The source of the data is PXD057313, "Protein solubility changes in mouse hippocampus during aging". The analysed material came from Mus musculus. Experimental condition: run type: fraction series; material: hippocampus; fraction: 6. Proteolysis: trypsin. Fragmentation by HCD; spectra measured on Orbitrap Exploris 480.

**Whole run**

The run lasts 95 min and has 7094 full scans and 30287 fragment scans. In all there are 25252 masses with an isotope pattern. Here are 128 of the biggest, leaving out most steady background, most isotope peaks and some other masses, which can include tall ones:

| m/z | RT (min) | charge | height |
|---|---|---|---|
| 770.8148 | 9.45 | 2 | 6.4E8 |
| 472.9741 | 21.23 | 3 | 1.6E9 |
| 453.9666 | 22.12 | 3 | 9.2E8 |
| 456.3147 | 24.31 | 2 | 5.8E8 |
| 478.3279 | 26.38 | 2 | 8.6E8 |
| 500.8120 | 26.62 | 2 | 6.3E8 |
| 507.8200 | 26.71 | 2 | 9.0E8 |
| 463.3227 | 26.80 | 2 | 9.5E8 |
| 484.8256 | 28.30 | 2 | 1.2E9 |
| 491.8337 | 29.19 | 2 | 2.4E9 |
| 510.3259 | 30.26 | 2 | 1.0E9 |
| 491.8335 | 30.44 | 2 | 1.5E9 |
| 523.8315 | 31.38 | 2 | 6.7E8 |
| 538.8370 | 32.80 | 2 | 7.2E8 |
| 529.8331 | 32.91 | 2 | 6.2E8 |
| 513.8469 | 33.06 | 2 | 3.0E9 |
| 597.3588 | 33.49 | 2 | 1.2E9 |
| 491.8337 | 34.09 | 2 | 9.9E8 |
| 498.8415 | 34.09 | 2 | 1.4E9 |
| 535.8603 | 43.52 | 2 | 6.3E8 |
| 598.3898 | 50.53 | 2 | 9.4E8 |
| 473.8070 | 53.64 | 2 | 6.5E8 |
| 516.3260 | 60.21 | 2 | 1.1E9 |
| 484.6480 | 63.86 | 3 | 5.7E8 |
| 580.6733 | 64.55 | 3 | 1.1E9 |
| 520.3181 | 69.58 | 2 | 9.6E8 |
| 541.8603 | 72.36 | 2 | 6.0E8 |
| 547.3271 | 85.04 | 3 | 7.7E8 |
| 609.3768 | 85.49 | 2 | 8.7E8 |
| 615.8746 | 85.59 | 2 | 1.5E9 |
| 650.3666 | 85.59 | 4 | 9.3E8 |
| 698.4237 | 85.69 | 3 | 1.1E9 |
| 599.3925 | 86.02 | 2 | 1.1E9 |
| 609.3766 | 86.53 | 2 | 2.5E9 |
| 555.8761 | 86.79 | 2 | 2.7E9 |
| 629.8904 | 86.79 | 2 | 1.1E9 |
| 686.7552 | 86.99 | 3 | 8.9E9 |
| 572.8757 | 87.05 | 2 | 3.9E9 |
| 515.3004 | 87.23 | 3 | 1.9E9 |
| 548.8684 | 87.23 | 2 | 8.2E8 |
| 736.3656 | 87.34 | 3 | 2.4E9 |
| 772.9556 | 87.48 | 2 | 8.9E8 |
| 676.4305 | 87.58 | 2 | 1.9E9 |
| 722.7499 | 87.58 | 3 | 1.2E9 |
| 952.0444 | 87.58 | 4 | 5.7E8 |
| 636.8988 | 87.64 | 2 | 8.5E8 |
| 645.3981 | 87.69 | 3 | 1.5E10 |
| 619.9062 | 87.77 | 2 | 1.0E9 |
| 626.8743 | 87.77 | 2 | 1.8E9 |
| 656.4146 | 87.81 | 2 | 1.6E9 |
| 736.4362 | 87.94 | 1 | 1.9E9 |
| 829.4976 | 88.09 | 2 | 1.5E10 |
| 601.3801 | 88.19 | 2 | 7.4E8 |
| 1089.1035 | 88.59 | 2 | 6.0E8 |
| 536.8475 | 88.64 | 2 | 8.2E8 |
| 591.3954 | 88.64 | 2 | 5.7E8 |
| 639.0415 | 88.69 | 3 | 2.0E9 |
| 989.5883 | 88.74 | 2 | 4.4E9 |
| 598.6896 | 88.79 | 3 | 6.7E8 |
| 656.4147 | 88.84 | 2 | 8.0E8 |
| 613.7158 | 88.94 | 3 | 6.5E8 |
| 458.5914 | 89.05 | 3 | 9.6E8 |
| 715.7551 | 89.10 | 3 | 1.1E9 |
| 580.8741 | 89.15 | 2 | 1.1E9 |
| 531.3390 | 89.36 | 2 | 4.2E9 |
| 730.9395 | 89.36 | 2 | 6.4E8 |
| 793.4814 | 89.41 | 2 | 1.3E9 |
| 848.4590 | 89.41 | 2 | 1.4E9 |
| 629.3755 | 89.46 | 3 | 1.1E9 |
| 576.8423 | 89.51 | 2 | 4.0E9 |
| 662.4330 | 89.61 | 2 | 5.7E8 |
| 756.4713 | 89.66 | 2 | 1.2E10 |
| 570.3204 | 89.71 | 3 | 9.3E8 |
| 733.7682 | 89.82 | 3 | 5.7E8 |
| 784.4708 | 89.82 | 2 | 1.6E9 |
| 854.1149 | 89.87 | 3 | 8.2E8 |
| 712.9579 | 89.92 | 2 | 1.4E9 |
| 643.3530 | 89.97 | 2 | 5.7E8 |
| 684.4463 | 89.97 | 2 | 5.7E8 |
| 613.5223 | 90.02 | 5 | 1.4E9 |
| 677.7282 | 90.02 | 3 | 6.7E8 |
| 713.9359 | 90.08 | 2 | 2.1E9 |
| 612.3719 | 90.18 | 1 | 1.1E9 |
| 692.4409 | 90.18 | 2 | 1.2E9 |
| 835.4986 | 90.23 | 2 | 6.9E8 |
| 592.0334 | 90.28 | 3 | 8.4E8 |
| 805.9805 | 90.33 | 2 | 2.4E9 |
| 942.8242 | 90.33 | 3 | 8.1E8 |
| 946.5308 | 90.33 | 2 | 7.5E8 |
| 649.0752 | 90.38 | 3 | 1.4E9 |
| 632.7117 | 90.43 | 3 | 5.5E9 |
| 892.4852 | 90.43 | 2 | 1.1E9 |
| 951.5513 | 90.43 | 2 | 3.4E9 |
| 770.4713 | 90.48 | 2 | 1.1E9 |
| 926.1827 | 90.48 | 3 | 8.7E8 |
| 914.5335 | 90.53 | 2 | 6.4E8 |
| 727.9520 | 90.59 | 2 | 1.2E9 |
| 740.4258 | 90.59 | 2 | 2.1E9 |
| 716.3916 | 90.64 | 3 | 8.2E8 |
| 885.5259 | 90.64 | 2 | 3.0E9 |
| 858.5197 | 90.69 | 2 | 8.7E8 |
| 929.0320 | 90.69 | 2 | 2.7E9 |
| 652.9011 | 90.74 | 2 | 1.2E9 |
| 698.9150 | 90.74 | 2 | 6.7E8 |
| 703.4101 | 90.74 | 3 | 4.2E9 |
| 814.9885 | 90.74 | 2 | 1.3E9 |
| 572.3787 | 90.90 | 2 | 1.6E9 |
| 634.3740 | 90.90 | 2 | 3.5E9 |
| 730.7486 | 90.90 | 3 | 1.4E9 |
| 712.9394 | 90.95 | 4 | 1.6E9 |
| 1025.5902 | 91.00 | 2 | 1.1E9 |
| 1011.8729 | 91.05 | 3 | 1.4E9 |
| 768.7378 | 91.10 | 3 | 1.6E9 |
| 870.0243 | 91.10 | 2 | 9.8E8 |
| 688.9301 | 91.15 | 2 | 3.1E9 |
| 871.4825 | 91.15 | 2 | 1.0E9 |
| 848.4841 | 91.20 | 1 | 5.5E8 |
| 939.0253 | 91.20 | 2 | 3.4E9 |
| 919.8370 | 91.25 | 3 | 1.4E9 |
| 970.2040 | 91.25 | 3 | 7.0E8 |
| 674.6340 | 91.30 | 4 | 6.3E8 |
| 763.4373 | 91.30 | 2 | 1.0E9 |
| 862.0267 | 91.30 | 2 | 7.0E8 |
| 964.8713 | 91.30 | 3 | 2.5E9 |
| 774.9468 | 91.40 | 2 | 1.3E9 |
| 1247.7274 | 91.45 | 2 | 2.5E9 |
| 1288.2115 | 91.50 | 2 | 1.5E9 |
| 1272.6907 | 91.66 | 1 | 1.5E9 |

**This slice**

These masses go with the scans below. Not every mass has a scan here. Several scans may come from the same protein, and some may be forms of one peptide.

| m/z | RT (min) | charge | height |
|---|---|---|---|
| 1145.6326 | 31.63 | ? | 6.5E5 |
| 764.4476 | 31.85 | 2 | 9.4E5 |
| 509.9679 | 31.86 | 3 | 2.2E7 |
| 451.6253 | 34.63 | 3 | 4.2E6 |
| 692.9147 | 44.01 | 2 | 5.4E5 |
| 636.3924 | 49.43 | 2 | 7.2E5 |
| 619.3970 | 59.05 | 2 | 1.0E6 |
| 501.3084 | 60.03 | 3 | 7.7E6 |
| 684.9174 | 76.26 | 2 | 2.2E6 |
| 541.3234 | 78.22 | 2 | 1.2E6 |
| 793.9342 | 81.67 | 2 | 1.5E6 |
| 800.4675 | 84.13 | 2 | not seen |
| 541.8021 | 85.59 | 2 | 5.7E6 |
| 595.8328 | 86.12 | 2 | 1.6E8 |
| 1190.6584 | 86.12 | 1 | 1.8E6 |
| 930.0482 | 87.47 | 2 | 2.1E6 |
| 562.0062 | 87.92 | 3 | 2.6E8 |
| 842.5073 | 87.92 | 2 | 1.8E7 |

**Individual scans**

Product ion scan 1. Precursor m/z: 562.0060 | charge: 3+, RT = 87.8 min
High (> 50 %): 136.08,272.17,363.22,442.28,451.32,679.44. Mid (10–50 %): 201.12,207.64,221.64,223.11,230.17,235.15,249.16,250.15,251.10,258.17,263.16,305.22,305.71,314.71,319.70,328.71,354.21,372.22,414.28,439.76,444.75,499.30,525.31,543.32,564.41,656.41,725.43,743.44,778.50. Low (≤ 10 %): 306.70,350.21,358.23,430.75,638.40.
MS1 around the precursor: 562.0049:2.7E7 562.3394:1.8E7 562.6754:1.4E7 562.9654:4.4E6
Ranking:
#1 [TMTpro]-HTLSYVDIK[TMTpro]	near certain
Source protein: Succinate dehydrogenase [ubiquinone] flavoprotein subunit, mitochondrial (Sdha, Q8K2B3)
Labelled peaks: 363.22 [b4-H2O^2]; 451.32 [y1]; 679.44 [y3]; 136.08 [imm. Y]; 442.28 [b1]; 272.17 [b2^2]; 564.41 [y2]; 372.22 [b4^2]; 543.32 [b2]; 263.16 [b2-H2O^2]; 221.64 [b1^2]; 725.43 [b4-H2O]; 743.44 [b4]; 223.11 [int. SY-CO]; 778.50 [y4]; 525.31 [b2-H2O]; 328.71 [b3^2]; 656.41 [b3]; 444.75 [b5-H2O^2]; 414.28 [a1]; 319.70 [b3-H2O^2]; 251.10 [int. SY]; 201.12 [int. LS]; 305.22 [tag ion]; 638.40 [b3-H2O]

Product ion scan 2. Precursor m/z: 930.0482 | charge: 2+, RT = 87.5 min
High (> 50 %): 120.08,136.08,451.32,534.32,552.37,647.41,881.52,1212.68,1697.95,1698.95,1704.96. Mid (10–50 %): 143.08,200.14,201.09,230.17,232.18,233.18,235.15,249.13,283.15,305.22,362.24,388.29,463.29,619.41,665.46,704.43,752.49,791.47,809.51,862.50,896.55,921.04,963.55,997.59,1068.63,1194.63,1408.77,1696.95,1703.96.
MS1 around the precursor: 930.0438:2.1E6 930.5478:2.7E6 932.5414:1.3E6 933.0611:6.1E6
Ranking:
#1 [TMTpro]-GTALGSATSGSITK[TMTpro]	near certain
Source protein: Nuclear receptor corepressor 2 (Ncor2, Q9WU42)
Labelled peaks: 451.32 [y1]; 534.32 [b3]; 552.37 [y2]; 647.41 [b4]; 1212.68 [y10]; 997.59 [y7]; 809.51 [y5]; 896.55 [y6]; 791.47 [b6]; 305.22 [tag ion]; 463.29 [b2]; 1194.63 [b11]; 862.50 [b7]; 704.43 [b5]; 752.49 [y4]; 665.46 [y3]; 362.24 [b1]; 921.04 [prec-H2O^2]; 963.55 [b8]; 1408.77 [b13]; 619.41 [a4]; 1068.63 [y8]

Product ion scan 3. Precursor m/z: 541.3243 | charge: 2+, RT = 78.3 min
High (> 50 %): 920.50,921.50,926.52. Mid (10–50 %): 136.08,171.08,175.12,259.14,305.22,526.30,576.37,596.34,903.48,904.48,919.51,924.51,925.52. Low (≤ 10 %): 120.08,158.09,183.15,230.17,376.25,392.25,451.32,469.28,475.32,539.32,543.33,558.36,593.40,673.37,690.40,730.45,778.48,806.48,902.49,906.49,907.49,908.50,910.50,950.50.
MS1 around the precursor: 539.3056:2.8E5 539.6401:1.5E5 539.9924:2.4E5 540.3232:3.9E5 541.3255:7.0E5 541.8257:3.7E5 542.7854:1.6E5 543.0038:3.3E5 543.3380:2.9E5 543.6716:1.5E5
Ranking:
#1 [TMTpro]-SFGPLTR	near certain
Source protein: Ephrin type-B receptor 1 (Ephb1, Q8CBF3)
Labelled peaks: 175.12 [y1]; 596.34 [b3]; 259.14 [y2-NH3]; 526.30 [y5-NH3]; 305.22 [tag ion]; 158.09 [y1-NH3]; 392.25 [b1]; 469.28 [y4-NH3]; 690.40 [y6]; 806.48 [b5]; 778.48 [a5]; 543.33 [y5]; 539.32 [b2]; 120.08 [imm. F]; 673.37 [y6-NH3]

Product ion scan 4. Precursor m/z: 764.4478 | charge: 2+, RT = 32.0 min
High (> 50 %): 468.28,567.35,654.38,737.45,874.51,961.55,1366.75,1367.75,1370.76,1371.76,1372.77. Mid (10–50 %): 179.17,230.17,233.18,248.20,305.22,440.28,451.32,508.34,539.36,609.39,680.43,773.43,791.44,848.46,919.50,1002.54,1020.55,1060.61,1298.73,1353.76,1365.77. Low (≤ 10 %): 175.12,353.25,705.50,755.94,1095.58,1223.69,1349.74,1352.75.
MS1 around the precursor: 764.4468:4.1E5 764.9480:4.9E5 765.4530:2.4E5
Ranking:
#1 [TMTpro]-YVSHGATGK[TMTpro]	near certain
Source protein: Argininosuccinate synthase (Ass1, P16460)
Labelled peaks: 737.45 [y5]; 468.28 [b1]; 567.35 [b2]; 654.38 [b3]; 961.55 [y7]; 874.51 [y6]; 508.34 [y2]; 791.44 [b4]; 680.43 [y4]; 848.46 [b5]; 305.22 [tag ion]; 919.50 [b6]; 609.39 [y3]; 440.28 [a1]; 1060.61 [y8]; 451.32 [y1]; 1002.54 [b7-H2O]; 773.43 [b4-H2O]; 1020.55 [b7]; 539.36 [a2]

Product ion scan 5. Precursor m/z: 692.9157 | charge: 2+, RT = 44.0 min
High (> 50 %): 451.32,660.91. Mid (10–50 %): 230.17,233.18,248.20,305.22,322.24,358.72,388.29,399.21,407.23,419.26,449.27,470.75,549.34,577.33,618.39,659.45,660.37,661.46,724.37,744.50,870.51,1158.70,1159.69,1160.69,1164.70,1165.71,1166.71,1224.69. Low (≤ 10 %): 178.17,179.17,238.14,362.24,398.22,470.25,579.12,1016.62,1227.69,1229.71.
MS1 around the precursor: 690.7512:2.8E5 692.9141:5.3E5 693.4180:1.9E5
Ranking:
#1 [TMTpro]-GSQM[Oxidation]PLK[TMTpro]	very likely
Source protein: Fasciculation and elongation protein zeta-1 (Fez1, Q8K0X8)
Labelled peaks: 660.91 [prec-CH4SO^2]; 451.32 [y1]; 661.46 [y3]; 577.33 [b3]; 660.37 [b4-CH4SO]; 305.22 [tag ion]; 744.50 [y4-CH4SO]; 724.37 [b4]; 449.27 [b2]; 870.51 [b6-CH4SO]; 549.34 [a3]; 362.24 [b1]

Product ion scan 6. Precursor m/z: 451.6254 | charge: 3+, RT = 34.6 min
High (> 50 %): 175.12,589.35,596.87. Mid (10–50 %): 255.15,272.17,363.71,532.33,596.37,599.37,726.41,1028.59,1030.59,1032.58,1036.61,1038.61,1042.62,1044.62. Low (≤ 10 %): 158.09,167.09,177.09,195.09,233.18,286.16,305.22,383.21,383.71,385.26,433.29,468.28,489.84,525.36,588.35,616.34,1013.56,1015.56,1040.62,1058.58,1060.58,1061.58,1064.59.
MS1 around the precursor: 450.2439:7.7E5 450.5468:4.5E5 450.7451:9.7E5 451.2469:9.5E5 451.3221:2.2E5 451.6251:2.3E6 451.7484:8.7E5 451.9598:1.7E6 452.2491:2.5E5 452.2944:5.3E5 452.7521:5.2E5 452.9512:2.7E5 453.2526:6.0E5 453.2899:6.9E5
Ranking:
#1 [TMTpro]-K[TMTpro]GALAER	near certain
Source protein: RNA-binding protein 5 (Rbm5, Q91YE7) (or a close relative)
Labelled peaks: 175.12 [y1]; 433.29 [b3^2]; 489.84 [b4^2]; 616.34 [y6]; 158.09 [y1-NH3]; 286.16 [y2-H2O]; 525.36 [b5^2]; 305.22 [tag ion]

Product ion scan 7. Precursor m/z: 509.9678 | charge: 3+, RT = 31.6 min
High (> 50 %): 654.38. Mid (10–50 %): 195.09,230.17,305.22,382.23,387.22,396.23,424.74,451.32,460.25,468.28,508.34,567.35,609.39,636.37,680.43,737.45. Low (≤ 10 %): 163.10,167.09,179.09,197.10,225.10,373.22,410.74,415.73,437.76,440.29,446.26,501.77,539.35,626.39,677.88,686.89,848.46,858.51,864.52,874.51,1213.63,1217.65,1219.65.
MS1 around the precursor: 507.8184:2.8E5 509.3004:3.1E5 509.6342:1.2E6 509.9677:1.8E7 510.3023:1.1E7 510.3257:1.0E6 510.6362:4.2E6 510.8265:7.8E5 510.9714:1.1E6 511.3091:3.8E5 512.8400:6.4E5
The same neutral mass as scan 4, in a different charge state and at about the same time. Recurring here: scan 4's b3, b5, y1, y2, y3, y4, y5 and y6.
Ranking:
#1 [TMTpro]-YVSHGATGK[TMTpro]	near certain
Source protein: Argininosuccinate synthase (Ass1, P16460)
Labelled peaks: 654.38 [b3]; 567.35 [b2]; 424.74 [b5^2]; 609.39 [y3]; 737.45 [y5]; 468.28 [b1]; 508.34 [y2]; 636.37 [b3-H2O]; 396.23 [b4^2]; 680.43 [y4]; 451.32 [y1]; 387.22 [b4-H2O^2]; 195.09 [int. HG]; 460.25 [b6^2]; 305.22 [tag ion]; 440.29 [a1]; 626.39 [a3]; 197.10 [int. SH-CO]; 437.76 [y6^2]; 225.10 [int. SH]; 539.35 [a2]; 415.73 [b5-H2O^2]; 167.09 [int. HG-CO]; 874.51 [y6]; 501.77 [b7-H2O^2]; 848.46 [b5]

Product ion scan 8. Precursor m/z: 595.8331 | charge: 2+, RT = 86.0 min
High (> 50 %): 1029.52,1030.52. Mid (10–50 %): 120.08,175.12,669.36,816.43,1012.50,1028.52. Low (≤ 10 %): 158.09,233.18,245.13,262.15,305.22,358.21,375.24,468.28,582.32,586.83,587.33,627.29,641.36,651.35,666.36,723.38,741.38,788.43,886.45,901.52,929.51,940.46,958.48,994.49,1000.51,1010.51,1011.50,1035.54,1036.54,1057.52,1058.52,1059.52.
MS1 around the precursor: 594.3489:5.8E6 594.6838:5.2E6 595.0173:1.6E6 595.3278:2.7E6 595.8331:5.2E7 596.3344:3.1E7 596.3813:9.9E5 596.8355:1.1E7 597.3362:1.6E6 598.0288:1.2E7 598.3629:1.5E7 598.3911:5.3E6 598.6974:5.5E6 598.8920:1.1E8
Ranking:
#1 [TMTpro]-YGGSFLSR	near certain
Source protein: IQ motif and SEC7 domain-containing protein 2 (Iqsec2, Q5DU25)
Labelled peaks: 175.12 [y1]; 669.36 [b4]; 120.08 [imm. F]; 816.43 [b5]; 723.38 [y7]; 788.43 [a5]; 245.13 [y2-NH3]; 158.09 [y1-NH3]; 468.28 [b1]; 651.35 [b4-H2O]; 929.51 [b6]; 582.32 [b3]; 358.21 [y3-NH3]; 262.15 [y2]; 641.36 [a4]; 375.24 [y3]; 587.33 [prec-H2O^2 iso1]; 586.83 [prec-H2O^2]; 901.52 [a6]; 305.22 [tag ion]; 666.36 [y6]

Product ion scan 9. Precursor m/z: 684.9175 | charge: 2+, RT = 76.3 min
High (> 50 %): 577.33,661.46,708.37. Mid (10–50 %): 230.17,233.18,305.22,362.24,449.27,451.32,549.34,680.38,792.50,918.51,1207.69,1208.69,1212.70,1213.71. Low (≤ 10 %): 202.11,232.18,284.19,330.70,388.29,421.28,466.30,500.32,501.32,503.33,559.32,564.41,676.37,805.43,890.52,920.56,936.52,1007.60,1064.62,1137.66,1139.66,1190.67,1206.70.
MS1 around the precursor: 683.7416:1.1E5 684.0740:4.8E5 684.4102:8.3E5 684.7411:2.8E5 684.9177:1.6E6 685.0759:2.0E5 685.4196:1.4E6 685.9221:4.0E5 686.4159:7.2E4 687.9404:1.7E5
Relative to scan 5, the neutral mass is about 16.00 Da lighter. Shared peaks include scan 5's b1, b2, b3, y1 and y3. Shifted by that mass: that scan's b4 to 708.37.
Ranking:
#1 [TMTpro]-GSQMPLK[TMTpro]	near certain
Source protein: Fasciculation and elongation protein zeta-1 (Fez1, Q8K0X8)
Labelled peaks: 661.46 [y3]; 708.37 [b4]; 577.33 [b3]; 451.32 [y1]; 680.38 [a4]; 792.50 [y4]; 918.51 [b6]; 305.22 [tag ion]; 362.24 [b1]; 549.34 [a3]; 449.27 [b2]; 559.32 [b3-H2O]; 890.52 [a6]; 1007.60 [y6]; 564.41 [y2]; 421.28 [a2]; 920.56 [y5]; 805.43 [b5]

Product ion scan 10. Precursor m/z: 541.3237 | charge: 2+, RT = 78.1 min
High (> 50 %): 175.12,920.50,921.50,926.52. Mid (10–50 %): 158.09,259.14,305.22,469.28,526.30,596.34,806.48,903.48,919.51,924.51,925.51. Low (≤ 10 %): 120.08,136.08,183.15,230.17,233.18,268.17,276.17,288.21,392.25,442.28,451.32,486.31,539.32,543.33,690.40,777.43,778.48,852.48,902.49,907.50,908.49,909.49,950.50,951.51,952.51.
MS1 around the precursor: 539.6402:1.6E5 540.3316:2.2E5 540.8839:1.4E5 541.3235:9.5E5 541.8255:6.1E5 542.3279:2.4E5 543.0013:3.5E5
Same precursor as scan 3 and at about the same time. The peaks in common include that scan's b1, b2, b3, b5, y1, y5 and y6.
Ranking:
#1 [TMTpro]-SFGPLTR	near certain
Source protein: Ephrin type-B receptor 1 (Ephb1, Q8CBF3)
Labelled peaks: 175.12 [y1]; 596.34 [b3]; 305.22 [tag ion]; 259.14 [y2-NH3]; 158.09 [y1-NH3]; 469.28 [y4-NH3]; 526.30 [y5-NH3]; 806.48 [b5]; 778.48 [a5]; 486.31 [y4]; 120.08 [imm. F]; 690.40 [y6]; 543.33 [y5]; 392.25 [b1]; 539.32 [b2]; 268.17 [int. GPL]; 276.17 [y2]

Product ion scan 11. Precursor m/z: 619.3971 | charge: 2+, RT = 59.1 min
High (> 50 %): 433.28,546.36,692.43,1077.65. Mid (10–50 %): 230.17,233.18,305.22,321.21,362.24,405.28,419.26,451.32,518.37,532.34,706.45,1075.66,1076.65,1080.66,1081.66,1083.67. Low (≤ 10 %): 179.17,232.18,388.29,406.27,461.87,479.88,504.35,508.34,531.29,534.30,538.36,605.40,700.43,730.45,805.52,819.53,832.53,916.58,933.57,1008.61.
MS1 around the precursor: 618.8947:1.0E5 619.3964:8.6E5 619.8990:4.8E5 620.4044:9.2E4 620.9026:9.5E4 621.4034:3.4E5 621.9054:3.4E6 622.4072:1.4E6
Ranking:
#1 [TMTpro]-GAIPSGK[TMTpro]	likely
Source protein: Transcriptional-regulating factor 1 (Trerf1, Q8BXJ2), if the peptide is right
Labelled peaks: 692.43 [y4]; 546.36 [b3]; 433.28 [b2]; 518.37 [a3]; 451.32 [y1]; 305.22 [tag ion]; 362.24 [b1]; 405.28 [a2]; 508.34 [y2]; 805.52 [y5]; 730.45 [b5]

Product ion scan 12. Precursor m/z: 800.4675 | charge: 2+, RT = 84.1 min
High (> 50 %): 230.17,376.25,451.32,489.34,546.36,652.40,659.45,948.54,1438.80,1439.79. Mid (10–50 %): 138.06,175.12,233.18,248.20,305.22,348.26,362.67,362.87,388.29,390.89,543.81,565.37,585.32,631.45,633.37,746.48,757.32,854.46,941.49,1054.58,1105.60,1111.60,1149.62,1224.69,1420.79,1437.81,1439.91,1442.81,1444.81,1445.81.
Ranking:
#1 [TMTpro]-ALGISSDSNK[TMTpro]	near certain
Source protein: Triple functional domain protein (Trio, Q0KL02)
Labelled peaks: 376.25 [b1]; 652.40 [y3]; 659.45 [b4]; 546.36 [b3]; 948.54 [b7]; 451.32 [y1]; 489.34 [b2]; 348.26 [a1]; 1224.69 [y9]; 305.22 [tag ion]; 941.49 [y6]; 854.46 [y5]; 1111.60 [y8]; 631.45 [a4]; 1054.58 [y7]; 1149.62 [b9]; 746.48 [b5]; 565.37 [y2]

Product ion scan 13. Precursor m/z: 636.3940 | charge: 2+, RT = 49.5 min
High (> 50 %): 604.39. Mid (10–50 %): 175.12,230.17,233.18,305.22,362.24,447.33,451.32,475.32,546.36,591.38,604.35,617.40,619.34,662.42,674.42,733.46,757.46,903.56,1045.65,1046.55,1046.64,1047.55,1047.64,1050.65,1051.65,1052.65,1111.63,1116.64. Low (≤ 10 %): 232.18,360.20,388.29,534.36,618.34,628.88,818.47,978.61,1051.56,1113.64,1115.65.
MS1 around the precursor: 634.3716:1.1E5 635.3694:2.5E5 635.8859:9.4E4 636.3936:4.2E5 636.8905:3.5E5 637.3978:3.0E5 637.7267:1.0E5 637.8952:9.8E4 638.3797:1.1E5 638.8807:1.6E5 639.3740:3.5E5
Ranking:
#1 [TMTpro]-GIAAGM[Oxidation]K[TMTpro]	very likely
Source protein: Ephrin type-B receptor 1 (Ephb1, Q8CBF3) (or a close relative)
Labelled peaks: 604.39 [prec-CH4SO^2]; 546.36 [b3]; 451.32 [y1]; 617.40 [b4]; 591.38 [y3-CH4SO]; 362.24 [b1]; 475.32 [b2]; 662.42 [y4-CH4SO]; 447.33 [a2]; 305.22 [tag ion]; 733.46 [y5-CH4SO]; 674.42 [b5]; 757.46 [b6-CH4SO]; 534.36 [y2-CH4SO]

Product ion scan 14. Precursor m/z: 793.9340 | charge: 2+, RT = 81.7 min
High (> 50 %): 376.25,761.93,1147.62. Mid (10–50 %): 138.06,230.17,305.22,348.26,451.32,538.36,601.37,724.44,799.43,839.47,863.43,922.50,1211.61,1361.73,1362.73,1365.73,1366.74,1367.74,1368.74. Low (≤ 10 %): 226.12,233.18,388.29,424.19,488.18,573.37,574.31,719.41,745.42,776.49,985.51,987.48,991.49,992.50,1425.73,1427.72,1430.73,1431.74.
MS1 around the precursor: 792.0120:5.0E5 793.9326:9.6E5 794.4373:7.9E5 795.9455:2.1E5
Ranking:
#1 [TMTpro]-APQM[Oxidation]DWSK[TMTpro]	near certain
Source protein: Na(+)/H(+) exchange regulatory cofactor NHE-RF1 (Nherf1, P70441)
Labelled peaks: 376.25 [b1]; 1147.62 [y7-CH4SO]; 761.93 [prec-CH4SO^2]; 724.44 [y3]; 451.32 [y1]; 348.26 [a1]; 538.36 [y2]; 305.22 [tag ion]; 799.43 [b5-CH4SO]; 1211.61 [y7]; 922.50 [y5-CH4SO]; 839.47 [y4]; 601.37 [b3]; 863.43 [b5]; 573.37 [a3]; 488.18 [int. PQM[Oxidation]D]; 985.51 [b6-CH4SO]

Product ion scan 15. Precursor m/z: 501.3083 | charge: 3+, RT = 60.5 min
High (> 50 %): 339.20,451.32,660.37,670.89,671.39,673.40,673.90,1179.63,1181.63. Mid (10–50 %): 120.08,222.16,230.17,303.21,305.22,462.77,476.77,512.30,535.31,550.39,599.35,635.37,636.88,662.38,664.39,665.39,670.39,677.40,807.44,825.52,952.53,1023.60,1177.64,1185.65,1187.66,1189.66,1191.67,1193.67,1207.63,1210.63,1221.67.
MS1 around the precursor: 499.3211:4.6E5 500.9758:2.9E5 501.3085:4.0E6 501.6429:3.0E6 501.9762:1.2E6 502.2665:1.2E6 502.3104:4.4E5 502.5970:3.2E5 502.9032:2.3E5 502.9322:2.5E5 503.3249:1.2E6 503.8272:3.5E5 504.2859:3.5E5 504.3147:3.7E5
Ranking:
#1 [TMTpro]-RTDFQVK[TMTpro]	very likely
Source protein: Numb-like protein (Numbl, O08919)
Labelled peaks: 339.20 [b3^2]; 660.37 [b3-NH3]; 451.32 [y1]; 120.08 [imm. F]; 550.39 [y2]; 677.40 [b3]; 476.77 [b5^2]; 952.53 [b5]; 825.52 [y4]; 807.44 [b4-NH3]; 305.22 [tag ion]

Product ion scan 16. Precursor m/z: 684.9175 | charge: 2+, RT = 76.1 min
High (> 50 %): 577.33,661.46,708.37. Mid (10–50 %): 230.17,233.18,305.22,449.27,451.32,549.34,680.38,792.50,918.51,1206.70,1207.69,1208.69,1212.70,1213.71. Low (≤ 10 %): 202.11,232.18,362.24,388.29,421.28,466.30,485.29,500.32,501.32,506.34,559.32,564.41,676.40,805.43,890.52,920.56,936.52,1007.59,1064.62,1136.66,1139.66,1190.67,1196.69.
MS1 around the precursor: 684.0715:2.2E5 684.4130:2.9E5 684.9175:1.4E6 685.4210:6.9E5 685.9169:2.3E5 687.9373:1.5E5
Same precursor as scan 9 and at about the same time. The peaks in common include that scan's b5, b6, y1, y2, y3, y4, y5 and y6.
Ranking:
#1 [TMTpro]-GSQMPLK[TMTpro]	near certain
Source protein: Fasciculation and elongation protein zeta-1 (Fez1, Q8K0X8)
Labelled peaks: 661.46 [y3]; 708.37 [b4]; 577.33 [b3]; 451.32 [y1]; 680.38 [a4]; 792.50 [y4]; 449.27 [b2]; 918.51 [b6]; 549.34 [a3]; 305.22 [tag ion]; 362.24 [b1]; 1007.59 [y6]; 920.56 [y5]; 805.43 [b5]; 559.32 [b3-H2O]; 890.52 [a6]; 564.41 [y2]; 421.28 [a2]; 676.40 [prec-NH3^2]

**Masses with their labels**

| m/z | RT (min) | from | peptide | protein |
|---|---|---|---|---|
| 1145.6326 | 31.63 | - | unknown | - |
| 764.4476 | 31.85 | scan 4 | [TMTpro]-YVSHGATGK[TMTpro] | Ass1 |
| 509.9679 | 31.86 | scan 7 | [TMTpro]-YVSHGATGK[TMTpro] | Ass1 |
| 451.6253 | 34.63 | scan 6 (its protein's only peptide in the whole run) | [TMTpro]-K[TMTpro]GALAER | Rbm5 (or a close relative) (rests on one peptide) |
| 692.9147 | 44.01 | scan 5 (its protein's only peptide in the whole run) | [TMTpro]-GSQM[Oxidation]PLK[TMTpro] | Fez1 (rests on one peptide) |
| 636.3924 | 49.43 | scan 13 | [TMTpro]-GIAAGM[Oxidation]K[TMTpro] | Ephb1 (or a close relative) |
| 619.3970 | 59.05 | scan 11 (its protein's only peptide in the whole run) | [TMTpro]-GAIPSGK[TMTpro] (uncertain) | Trerf1, if the peptide is right (rests on one peptide) |
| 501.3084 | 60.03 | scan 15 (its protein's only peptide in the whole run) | [TMTpro]-RTDFQVK[TMTpro] | Numbl (rests on one peptide) |
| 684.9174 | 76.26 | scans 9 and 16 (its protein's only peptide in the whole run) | [TMTpro]-GSQMPLK[TMTpro] | Fez1 (rests on one peptide) |
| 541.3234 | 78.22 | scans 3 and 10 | [TMTpro]-SFGPLTR | Ephb1 |
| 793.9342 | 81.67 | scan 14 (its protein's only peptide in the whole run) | [TMTpro]-APQM[Oxidation]DWSK[TMTpro] | Nherf1 (rests on one peptide) |
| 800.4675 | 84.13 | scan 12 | [TMTpro]-ALGISSDSNK[TMTpro] | Trio |
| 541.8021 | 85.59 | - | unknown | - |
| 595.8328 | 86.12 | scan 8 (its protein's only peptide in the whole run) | [TMTpro]-YGGSFLSR | Iqsec2 (rests on one peptide) |
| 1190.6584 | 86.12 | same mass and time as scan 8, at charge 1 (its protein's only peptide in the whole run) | [TMTpro]-YGGSFLSR | Iqsec2 (rests on one peptide) |
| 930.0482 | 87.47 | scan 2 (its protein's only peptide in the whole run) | [TMTpro]-GTALGSATSGSITK[TMTpro] | Ncor2 (rests on one peptide) |
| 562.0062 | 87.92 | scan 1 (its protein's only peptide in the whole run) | [TMTpro]-HTLSYVDIK[TMTpro] | Sdha (rests on one peptide) |
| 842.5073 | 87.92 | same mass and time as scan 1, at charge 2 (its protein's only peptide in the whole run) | [TMTpro]-HTLSYVDIK[TMTpro] | Sdha (rests on one peptide) |

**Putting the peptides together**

- Scans 3, 10 and 13: 2 peptides of Ephrin type-B receptor 1 (Ephb1, Q8CBF3). These scans cover residues 164-170 and 727-733 of its 984 residues. 1 of the peptides could also come from a close relative.